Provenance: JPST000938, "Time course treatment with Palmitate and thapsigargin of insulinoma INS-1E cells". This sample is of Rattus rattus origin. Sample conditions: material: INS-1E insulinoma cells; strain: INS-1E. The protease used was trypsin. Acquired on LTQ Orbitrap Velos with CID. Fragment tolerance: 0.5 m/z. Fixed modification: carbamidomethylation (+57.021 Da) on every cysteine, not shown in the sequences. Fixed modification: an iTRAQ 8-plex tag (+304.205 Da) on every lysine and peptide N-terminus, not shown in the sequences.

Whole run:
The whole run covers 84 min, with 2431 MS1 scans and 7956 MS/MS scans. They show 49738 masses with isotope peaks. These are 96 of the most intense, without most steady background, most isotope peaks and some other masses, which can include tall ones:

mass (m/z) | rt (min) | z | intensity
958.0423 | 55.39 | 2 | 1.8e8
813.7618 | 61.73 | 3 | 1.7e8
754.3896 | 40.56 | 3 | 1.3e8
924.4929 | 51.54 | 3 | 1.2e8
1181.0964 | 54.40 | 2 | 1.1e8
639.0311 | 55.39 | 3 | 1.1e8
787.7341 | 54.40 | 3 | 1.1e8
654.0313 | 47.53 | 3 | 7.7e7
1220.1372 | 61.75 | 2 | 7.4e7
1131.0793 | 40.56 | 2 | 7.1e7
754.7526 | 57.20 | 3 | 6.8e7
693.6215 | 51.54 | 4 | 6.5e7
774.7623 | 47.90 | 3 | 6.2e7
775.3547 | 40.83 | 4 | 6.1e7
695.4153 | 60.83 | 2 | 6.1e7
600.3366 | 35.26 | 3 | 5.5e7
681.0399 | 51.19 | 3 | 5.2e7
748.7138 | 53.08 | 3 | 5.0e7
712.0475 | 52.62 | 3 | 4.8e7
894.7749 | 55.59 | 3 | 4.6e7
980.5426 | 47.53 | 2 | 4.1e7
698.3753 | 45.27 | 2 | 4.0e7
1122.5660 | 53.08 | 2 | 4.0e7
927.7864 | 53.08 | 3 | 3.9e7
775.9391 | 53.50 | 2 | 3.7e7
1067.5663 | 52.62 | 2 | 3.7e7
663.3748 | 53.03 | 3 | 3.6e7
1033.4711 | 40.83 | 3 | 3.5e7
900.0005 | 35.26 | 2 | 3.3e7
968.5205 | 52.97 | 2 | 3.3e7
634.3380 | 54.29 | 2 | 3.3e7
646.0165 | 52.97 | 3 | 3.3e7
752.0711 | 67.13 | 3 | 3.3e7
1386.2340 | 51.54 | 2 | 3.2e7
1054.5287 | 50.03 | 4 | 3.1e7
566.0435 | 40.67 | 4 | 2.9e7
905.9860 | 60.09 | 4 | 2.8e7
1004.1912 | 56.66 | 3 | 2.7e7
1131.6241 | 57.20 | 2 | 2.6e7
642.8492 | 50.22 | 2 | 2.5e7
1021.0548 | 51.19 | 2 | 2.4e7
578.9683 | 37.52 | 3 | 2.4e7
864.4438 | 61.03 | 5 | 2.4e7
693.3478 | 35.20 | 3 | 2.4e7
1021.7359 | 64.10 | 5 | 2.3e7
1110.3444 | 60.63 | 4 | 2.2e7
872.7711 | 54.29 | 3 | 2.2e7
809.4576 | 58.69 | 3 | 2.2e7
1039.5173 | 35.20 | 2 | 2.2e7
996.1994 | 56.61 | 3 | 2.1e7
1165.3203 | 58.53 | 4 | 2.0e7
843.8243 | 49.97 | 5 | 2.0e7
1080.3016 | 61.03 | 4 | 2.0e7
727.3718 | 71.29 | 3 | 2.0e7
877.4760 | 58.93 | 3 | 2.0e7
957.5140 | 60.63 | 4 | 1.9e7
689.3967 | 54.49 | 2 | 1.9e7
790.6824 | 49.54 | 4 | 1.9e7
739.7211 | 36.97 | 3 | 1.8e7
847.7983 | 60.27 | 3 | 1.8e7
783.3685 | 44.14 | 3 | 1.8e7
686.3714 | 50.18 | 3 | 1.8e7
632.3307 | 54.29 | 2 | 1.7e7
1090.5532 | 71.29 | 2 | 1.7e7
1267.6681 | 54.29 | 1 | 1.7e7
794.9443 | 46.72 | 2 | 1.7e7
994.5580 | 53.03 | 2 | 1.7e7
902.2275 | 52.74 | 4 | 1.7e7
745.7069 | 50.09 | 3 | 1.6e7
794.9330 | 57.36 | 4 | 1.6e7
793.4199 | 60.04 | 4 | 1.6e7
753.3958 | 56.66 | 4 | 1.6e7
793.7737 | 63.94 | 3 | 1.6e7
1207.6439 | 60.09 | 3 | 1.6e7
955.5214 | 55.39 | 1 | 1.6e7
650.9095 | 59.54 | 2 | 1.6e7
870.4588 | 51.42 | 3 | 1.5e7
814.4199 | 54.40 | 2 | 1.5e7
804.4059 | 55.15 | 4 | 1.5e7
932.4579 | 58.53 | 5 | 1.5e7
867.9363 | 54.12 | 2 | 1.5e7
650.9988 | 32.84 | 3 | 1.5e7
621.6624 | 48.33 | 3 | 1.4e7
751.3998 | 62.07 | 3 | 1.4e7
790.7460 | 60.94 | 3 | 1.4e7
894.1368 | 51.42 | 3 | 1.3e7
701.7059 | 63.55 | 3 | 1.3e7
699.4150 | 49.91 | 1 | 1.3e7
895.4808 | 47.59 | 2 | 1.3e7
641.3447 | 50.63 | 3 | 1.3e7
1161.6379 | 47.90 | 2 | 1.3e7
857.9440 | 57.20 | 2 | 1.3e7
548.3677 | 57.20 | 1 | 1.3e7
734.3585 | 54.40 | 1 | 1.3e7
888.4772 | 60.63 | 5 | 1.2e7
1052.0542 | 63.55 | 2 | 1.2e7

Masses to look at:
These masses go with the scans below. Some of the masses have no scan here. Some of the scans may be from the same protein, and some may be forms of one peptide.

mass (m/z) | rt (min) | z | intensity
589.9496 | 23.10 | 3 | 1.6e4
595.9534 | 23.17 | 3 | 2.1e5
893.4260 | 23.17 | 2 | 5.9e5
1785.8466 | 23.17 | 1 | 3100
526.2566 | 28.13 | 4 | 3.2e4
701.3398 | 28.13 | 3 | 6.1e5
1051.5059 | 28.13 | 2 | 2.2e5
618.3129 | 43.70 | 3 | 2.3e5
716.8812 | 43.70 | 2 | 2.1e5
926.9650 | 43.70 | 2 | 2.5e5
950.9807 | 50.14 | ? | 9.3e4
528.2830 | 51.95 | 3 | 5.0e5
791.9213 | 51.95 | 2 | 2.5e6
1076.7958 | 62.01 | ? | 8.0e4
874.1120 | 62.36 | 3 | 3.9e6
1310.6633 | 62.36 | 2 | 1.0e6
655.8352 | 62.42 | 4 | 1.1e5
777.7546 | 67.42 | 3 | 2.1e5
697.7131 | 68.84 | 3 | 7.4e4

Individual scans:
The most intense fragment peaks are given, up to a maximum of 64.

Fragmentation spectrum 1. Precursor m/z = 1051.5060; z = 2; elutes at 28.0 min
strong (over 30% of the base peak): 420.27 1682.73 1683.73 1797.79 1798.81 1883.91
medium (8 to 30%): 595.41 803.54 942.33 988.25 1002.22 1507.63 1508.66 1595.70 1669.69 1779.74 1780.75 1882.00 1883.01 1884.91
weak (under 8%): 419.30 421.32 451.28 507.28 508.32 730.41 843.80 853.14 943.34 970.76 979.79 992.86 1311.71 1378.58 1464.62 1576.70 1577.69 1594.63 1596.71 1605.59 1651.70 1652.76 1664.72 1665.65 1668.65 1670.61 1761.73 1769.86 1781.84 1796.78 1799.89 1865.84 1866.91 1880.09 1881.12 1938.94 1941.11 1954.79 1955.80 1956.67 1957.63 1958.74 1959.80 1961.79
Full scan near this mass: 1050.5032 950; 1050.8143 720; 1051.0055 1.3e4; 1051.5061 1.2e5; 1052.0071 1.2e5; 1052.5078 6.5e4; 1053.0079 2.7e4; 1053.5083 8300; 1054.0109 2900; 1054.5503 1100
Candidates, best first:
* DSSHSEDSEGTTNK (fairly high, 90%)
Source protein: Photoreceptor cilium actin regulator (Pcare, D3ZS67, Rattus norvegicus)
Identified fragments:
420.27 b1
421.32 b1 M+1
451.28 y1
507.28 b2
1508.66 y11
1577.69 y12-H2O
1595.70 y12
1596.71 y12 M+1
1651.70 b13
1652.76 b13 M+1
1664.72 y13-H2O
1682.73 y13
1683.73 y13 M+1

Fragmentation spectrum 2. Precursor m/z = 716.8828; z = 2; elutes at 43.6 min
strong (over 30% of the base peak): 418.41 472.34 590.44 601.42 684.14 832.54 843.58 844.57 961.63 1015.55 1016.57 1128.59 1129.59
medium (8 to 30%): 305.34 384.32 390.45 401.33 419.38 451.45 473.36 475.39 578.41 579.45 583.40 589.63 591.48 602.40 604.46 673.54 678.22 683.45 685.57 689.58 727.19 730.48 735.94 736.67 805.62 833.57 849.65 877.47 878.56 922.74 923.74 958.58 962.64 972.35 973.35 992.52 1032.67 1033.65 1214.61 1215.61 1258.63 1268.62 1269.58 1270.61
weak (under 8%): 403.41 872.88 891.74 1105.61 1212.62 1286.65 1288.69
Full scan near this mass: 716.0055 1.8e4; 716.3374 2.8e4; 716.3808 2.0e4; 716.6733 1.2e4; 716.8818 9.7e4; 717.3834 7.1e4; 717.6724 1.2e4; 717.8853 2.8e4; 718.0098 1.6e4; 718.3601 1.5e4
Candidates, best first:
* LGDLEEAPER (high, 99%)
Source protein: Sodium-dependent phosphate transporter 1 (Slc20a1, Q9JJP0, Rattus norvegicus)
Identified fragments:
384.32 y3-NH3
390.45 a1
401.33 y3
418.41 b1
419.38 b1 M+1
472.34 y4
473.36 y4 M+1
475.39 b2
583.40 y5-H2O
590.44 b3
591.48 b3 M+1
601.42 y5
602.40 y5 M+1
685.57 b4-H2O
730.48 y6
832.54 b5
833.57 b5 M+1
843.58 y7
844.57 y7 M+1
958.58 y8
961.63 b6
962.64 b6 M+1
1015.55 y9
1016.57 y9 M+1
1032.67 b7
1033.65 b7 M+1
1258.63 b9

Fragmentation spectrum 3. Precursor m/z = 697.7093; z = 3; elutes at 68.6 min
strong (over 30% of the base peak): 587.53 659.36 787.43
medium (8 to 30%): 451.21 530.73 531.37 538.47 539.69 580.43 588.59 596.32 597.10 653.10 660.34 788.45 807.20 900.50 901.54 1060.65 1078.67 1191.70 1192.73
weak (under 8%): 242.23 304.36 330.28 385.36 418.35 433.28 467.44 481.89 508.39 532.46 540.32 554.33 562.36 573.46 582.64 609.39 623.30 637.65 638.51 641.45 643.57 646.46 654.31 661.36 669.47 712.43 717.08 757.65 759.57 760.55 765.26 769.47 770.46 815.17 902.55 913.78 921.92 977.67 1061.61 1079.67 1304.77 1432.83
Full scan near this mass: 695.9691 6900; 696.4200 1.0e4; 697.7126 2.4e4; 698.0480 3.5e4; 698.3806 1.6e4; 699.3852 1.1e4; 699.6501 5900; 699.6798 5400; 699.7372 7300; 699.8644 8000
Candidates, best first:
* VIAALLQTMEDQGNQR (low, 55%)
* VIAALQLTMEDQGNQR (very low, 5%)
The order of two neighbouring residues is in doubt.
Source protein: Importin 5 (Ipo5, A0ABK0LAL4, Rattus norvegicus), if the peptide is right
Identified fragments, taking the likeliest candidate:
530.73 y9-H2O²⁺
539.69 y9²⁺
641.45 b4-H2O
659.36 b4
717.08 y12²⁺
787.43 y14²⁺
1078.67 y9
1079.67 y9 M+1
1432.83 y12

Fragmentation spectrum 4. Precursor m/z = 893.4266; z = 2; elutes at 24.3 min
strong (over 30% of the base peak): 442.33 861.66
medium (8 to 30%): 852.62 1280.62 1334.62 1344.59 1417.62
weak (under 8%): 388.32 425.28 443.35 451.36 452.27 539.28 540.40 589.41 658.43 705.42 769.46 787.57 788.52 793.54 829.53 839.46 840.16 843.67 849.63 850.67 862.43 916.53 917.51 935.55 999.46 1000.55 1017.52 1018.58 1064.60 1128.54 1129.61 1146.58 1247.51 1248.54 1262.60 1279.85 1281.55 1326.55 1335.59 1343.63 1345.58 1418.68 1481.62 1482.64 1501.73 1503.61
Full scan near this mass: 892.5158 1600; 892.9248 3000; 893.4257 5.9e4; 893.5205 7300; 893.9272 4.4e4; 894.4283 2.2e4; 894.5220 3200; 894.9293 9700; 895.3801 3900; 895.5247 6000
Candidates, best first:
* M[Oxidation]STETEETDGPLR (high, 99%)
Source protein: Ubiquitin carboxyl-terminal hydrolase 15 (Usp15, Q9R085, Rattus norvegicus)
Identified fragments:
425.28 y4-NH3
442.33 y4
443.35 y4 M+1
452.27 b1
658.43 y6
787.57 y7
788.52 y7 M+1
852.62 b5-H2O
999.46 b6
1017.52 y9
1018.58 y9 M+1
1146.58 y10
1247.51 y11
1248.54 y11 M+1
1326.55 b9-H2O
1334.62 y12
1335.59 y12 M+1
1344.59 b9
1345.58 b9 M+1
1481.62 b11-NH3
1482.64 b11-NH3 M+1

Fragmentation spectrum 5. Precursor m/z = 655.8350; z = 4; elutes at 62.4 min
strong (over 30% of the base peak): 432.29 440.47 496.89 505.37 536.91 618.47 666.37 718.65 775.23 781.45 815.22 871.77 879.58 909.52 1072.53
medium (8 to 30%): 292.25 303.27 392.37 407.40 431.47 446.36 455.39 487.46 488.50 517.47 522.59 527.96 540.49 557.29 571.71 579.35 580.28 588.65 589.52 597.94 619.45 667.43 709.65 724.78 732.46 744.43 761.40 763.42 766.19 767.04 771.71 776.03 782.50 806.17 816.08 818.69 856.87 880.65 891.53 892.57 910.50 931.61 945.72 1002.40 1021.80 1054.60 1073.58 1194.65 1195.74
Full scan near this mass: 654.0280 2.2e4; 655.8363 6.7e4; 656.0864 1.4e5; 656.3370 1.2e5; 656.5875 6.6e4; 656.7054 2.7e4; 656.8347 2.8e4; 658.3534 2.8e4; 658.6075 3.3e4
Candidates, best first:
* SLLNM[Oxidation]LSDLQIYQDSFEQR (high, 99%)
Source protein: Cullin-4B (Cul4b, A6JMK5, Rattus norvegicus)
Identified fragments:
303.27 y2
392.37 b1
432.29 y3
440.47 b5²⁺
455.39 y7²⁺
496.89 b6²⁺
505.37 b2
536.91 y8²⁺
579.35 y4
580.28 y4 M+1
618.47 b3
619.45 b3 M+1
666.37 y5
667.43 y5 M+1
709.65 b10-H2O²⁺
718.65 b10²⁺
732.46 b4
763.42 y6-H2O
766.19 b11-H2O²⁺
771.71 y12²⁺
775.23 b11²⁺
781.45 y6
782.50 y6 M+1
815.22 y13²⁺
871.77 y14²⁺
879.58 b5
880.65 b5 M+1
909.52 y7
910.50 y7 M+1
1021.80 b15²⁺
1072.53 y8
1073.58 y8 M+1
1194.65 b8
1195.74 b8 M+1

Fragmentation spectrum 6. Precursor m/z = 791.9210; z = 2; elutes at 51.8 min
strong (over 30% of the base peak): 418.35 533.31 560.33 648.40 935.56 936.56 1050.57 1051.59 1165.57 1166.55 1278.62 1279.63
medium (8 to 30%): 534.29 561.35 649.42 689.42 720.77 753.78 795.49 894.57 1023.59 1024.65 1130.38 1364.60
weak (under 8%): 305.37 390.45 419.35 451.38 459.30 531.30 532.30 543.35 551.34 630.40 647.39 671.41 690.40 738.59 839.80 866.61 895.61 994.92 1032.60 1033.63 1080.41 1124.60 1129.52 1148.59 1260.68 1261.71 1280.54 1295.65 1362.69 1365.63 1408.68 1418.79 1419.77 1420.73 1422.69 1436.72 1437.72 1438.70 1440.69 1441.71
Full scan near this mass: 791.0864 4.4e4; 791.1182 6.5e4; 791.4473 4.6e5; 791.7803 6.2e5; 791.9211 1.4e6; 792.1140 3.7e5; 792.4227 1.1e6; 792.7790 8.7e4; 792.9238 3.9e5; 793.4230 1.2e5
Candidates, best first:
* LDDFVETGNIR (high, 99%)
Source protein: Lysosome membrane protein 2 (Scarb2, P27615, Rattus norvegicus)
Identified fragments:
390.45 a1
418.35 b1
419.35 b1 M+1
459.30 y4
533.31 b2
534.29 b2 M+1
543.35 y5-NH3
560.33 y5
561.35 y5 M+1
630.40 b3-H2O
648.40 b3
649.42 b3 M+1
671.41 y6-H2O
689.42 y6
690.40 y6 M+1
795.49 b4
866.61 a5
894.57 b5
895.61 b5 M+1
935.56 y8
936.56 y8 M+1
1023.59 b6
1024.65 b6 M+1
1032.60 y9-H2O
1050.57 y9
1051.59 y9 M+1
1124.60 b7
1148.59 y10-NH3
1165.57 y10
1166.55 y10 M+1
1278.62 b9-NH3
1279.63 b9-NH3 M+1
1295.65 b9
1408.68 b10

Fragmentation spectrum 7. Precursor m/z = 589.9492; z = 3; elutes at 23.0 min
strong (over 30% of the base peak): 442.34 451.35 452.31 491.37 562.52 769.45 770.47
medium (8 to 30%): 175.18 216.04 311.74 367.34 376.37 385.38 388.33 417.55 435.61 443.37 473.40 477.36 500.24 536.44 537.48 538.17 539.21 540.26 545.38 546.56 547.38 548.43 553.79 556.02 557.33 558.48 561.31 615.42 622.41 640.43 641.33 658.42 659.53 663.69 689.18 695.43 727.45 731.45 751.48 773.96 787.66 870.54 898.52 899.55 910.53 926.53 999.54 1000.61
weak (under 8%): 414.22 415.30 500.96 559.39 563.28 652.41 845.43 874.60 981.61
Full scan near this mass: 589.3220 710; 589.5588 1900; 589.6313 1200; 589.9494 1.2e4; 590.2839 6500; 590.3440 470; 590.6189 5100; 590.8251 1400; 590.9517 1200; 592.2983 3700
Candidates, best first: unidentified

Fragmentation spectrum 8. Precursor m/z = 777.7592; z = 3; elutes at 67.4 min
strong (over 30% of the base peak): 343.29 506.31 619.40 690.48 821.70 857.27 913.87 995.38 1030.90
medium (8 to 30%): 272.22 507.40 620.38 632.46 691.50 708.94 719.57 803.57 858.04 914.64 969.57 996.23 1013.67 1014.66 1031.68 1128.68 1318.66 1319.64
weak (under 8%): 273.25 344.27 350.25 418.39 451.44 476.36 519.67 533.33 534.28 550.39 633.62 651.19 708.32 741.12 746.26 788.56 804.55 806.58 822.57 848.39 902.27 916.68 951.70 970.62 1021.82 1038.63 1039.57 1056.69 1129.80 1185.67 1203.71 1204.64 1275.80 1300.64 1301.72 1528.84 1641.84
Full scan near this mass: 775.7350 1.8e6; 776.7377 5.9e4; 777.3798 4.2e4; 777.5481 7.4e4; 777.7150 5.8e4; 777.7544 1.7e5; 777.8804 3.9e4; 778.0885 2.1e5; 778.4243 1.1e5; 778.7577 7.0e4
Candidates, best first:
* LDVSSYSFDPLLALYAPR (fairly high, 90%)
Source protein: U7 snRNA-associated Sm-like protein LSm11 (Lsm11, A6HDQ3, Rattus norvegicus)
Identified fragments:
272.22 y2
343.29 y3
418.39 b1
506.31 y4
533.33 b2
534.28 b2 M+1
619.40 y5
620.38 y5 M+1
632.46 b3
633.62 b3 M+1
690.48 y6
708.32 b10²⁺
719.57 b4
788.56 b5-H2O
803.57 y7
804.55 y7 M+1
806.58 b5
821.70 b12²⁺
857.27 b13²⁺
913.87 b14²⁺
916.68 y8
969.57 b6
970.62 b6 M+1
995.38 b15²⁺
1013.67 y9
1014.66 y9 M+1
1030.90 b16²⁺
1038.63 b7-H2O
1039.57 b7-H2O M+1
1056.69 b7
1128.68 y10
1129.80 y10 M+1
1185.67 b8-H2O
1203.71 b8
1204.64 b8 M+1
1275.80 y11
1300.64 b9-H2O
1301.72 b9-H2O M+1
1318.66 b9
1319.64 b9 M+1
1528.84 b11
1641.84 b12

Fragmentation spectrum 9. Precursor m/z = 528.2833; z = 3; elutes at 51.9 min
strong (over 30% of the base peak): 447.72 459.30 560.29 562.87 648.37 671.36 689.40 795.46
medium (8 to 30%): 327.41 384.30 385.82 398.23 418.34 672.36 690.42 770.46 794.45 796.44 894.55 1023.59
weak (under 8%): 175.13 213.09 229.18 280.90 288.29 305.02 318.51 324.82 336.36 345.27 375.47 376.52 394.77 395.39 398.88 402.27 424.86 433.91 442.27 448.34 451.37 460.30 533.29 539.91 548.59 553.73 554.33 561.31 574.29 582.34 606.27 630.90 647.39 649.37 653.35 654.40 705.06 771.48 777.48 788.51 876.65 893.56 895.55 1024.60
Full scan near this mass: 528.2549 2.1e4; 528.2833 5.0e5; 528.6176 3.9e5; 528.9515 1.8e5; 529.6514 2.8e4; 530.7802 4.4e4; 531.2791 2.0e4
The same neutral mass as scan 6, at another charge and at about the same time. Shared peaks include that scan's b1, b2, b4, b5, b6, y4, y5 and y6.
Candidates, best first:
* LDDFVETGNIR (high, 99%)
Source protein: Lysosome membrane protein 2 (Scarb2, P27615, Rattus norvegicus)
Identified fragments:
175.13 y1
280.90 y5²⁺
288.29 y2
345.27 y6²⁺
384.30 y3-H2O
385.82 y7-H2O²⁺
394.77 y7²⁺
398.23 b4²⁺
402.27 y3
418.34 b1
447.72 b5²⁺
459.30 y4
460.30 y4 M+1
533.29 b2
560.29 y5
561.31 y5 M+1
562.87 b7²⁺
582.34 b8-H2O²⁺
648.37 b3 or b9²⁺
689.40 y6
690.42 y6 M+1
705.06 b10²⁺
770.46 y7-H2O
788.51 y7
795.46 b4
796.44 b4 M+1
894.55 b5
895.55 b5 M+1
1023.59 b6
1024.60 b6 M+1

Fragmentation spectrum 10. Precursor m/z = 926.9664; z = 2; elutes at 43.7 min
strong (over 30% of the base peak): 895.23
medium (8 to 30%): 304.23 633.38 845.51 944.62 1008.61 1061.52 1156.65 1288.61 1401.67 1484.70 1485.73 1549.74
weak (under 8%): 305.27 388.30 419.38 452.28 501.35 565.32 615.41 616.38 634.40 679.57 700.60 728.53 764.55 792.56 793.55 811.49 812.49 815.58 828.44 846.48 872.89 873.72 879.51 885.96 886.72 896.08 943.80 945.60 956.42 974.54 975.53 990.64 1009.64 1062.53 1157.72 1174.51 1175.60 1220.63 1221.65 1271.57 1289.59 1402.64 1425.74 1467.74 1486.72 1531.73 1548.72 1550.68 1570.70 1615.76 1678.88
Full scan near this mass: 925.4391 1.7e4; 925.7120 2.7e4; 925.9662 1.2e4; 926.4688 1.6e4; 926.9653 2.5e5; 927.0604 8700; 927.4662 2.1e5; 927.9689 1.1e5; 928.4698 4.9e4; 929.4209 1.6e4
Candidates, best first:
* M[Oxidation]INLSEPDTIDER (high, 99%)
Source protein: Plastin 1 (Pls1, A0A0G2QC04, Rattus norvegicus)
Identified fragments:
304.23 y2
452.28 b1
565.32 b2
615.41 y5-H2O
633.38 y5
634.40 y5 M+1
679.57 b3
792.56 b4
793.55 b4 M+1
845.51 y7
846.48 y7 M+1
879.51 b5
956.42 y8-H2O
974.54 y8
975.53 y8 M+1
990.64 b6-H2O
1008.61 b6
1009.64 b6 M+1
1061.52 y9
1062.53 y9 M+1
1156.65 y10-H2O
1157.72 y10-H2O M+1
1174.51 y10
1175.60 y10 M+1
1220.63 b8
1221.65 b8 M+1
1288.61 y11
1289.59 y11 M+1
1401.67 y12
1402.64 y12 M+1
1549.74 b11
1550.68 b11 M+1
1678.88 b12

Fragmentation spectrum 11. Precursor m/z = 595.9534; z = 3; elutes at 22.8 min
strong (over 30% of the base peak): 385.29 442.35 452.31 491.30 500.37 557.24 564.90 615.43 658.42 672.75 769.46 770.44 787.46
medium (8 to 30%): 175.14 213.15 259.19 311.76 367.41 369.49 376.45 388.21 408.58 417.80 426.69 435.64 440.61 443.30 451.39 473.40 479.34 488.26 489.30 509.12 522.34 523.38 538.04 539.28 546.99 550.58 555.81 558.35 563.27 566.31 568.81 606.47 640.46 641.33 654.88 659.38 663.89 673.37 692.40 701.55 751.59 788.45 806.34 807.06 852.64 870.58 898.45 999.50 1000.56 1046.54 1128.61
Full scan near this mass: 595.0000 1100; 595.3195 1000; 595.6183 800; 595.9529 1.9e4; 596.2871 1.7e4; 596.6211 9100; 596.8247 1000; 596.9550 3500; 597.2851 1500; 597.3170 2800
The same neutral mass as scan 4, at another charge. The peaks in common include scan 4's b1, b6, y4, y6 and y7.
Candidates, best first:
* M[Oxidation]STETEETDGPLR (high, 99%)
Source protein: Ubiquitin carboxyl-terminal hydrolase 15 (Usp15, Q9R085, Rattus norvegicus)
Identified fragments:
175.14 y1
385.29 y3
442.35 y4
443.30 y4 M+1
452.31 b1
491.30 b6-H2O²⁺
500.37 b6²⁺
539.28 b2 or y5-H2O
555.81 b7-H2O²⁺
557.24 y5
558.35 y5 M+1
564.90 b7²⁺
606.47 b8-H2O²⁺
615.43 b8²⁺
640.46 b3
641.33 b3 M+1
658.42 y6
659.38 y6 M+1
663.89 b9-H2O²⁺
672.75 b9²⁺
692.40 b10-H2O²⁺
701.55 b10²⁺
769.46 b4
770.44 b4 M+1
787.46 y7
788.45 y7 M+1
806.34 b12²⁺
870.58 b5
999.50 b6
1000.56 b6 M+1
1128.61 b7 or y10-H2O

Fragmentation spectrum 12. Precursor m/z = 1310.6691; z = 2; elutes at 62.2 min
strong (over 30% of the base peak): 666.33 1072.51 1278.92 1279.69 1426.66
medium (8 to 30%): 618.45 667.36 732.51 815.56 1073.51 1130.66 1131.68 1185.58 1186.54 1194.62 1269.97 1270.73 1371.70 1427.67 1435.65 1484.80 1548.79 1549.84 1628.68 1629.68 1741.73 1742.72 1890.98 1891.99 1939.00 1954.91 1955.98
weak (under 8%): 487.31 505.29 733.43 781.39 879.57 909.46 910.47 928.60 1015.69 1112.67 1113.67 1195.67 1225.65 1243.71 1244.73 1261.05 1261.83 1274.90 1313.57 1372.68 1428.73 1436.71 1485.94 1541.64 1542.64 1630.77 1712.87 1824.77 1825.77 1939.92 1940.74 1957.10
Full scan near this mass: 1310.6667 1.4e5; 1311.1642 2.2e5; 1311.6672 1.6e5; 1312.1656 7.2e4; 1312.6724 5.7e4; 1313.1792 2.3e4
Same neutral mass as scan 5, at another charge and at about the same time. The peaks in common include that scan's b3, b4, b5, b8, y5, y6, y7 and y8.
Candidates, best first:
* SLLNM[Oxidation]LSDLQIYQDSFEQR (high, 99%)
Source protein: Cullin-4B (Cul4b, A6JMK5, Rattus norvegicus)
Identified fragments:
487.31 b2-H2O
505.29 b2
618.45 b3
666.33 y5
667.36 y5 M+1
732.51 b4
733.43 b4 M+1
781.39 y6
879.57 b5
909.46 y7
910.47 y7 M+1
1072.51 y8
1073.51 y8 M+1
1185.58 y9
1186.54 y9 M+1
1194.62 b8
1195.67 b8 M+1
1313.57 y10
1426.66 y11
1427.67 y11 M+1
1435.65 b10
1436.71 b10 M+1
1541.64 y12
1542.64 y12 M+1
1548.79 b11
1549.84 b11 M+1
1628.68 y13
1629.68 y13 M+1
1741.73 y14
1742.72 y14 M+1
1954.91 b14
1955.98 b14 M+1

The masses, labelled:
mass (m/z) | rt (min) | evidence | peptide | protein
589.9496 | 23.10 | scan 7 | unknown | -
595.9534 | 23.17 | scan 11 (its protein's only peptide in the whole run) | M[Oxidation]STETEETDGPLR | Usp15 (rests on one peptide)
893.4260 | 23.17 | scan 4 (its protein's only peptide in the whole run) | M[Oxidation]STETEETDGPLR | Usp15 (rests on one peptide)
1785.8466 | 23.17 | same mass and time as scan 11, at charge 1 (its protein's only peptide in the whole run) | M[Oxidation]STETEETDGPLR | Usp15 (rests on one peptide)
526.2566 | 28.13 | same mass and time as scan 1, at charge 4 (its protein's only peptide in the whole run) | DSSHSEDSEGTTNK | Pcare (rests on one peptide)
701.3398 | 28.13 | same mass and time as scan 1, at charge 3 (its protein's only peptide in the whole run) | DSSHSEDSEGTTNK | Pcare (rests on one peptide)
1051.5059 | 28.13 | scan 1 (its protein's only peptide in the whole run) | DSSHSEDSEGTTNK | Pcare (rests on one peptide)
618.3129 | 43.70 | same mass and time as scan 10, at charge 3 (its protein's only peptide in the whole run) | M[Oxidation]INLSEPDTIDER | Pls1 (rests on one peptide)
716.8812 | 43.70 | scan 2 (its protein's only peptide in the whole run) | LGDLEEAPER | Slc20a1 (rests on one peptide)
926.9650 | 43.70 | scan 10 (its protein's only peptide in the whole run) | M[Oxidation]INLSEPDTIDER | Pls1 (rests on one peptide)
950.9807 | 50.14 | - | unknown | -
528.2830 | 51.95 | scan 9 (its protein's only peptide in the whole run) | LDDFVETGNIR | Scarb2 (rests on one peptide)
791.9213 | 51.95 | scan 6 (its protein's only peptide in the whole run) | LDDFVETGNIR | Scarb2 (rests on one peptide)
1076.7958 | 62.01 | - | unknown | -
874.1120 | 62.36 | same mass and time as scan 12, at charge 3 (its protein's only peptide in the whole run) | SLLNM[Oxidation]LSDLQIYQDSFEQR | Cul4b (rests on one peptide)
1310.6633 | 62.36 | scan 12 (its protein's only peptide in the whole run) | SLLNM[Oxidation]LSDLQIYQDSFEQR | Cul4b (rests on one peptide)
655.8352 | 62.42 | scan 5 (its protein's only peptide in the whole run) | SLLNM[Oxidation]LSDLQIYQDSFEQR | Cul4b (rests on one peptide)
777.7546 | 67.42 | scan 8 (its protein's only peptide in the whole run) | LDVSSYSFDPLLALYAPR | Lsm11 (rests on one peptide)
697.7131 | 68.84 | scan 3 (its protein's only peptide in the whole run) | VIAALLQTMEDQGNQR (uncertain) | Ipo5, if the peptide is right (rests on one peptide)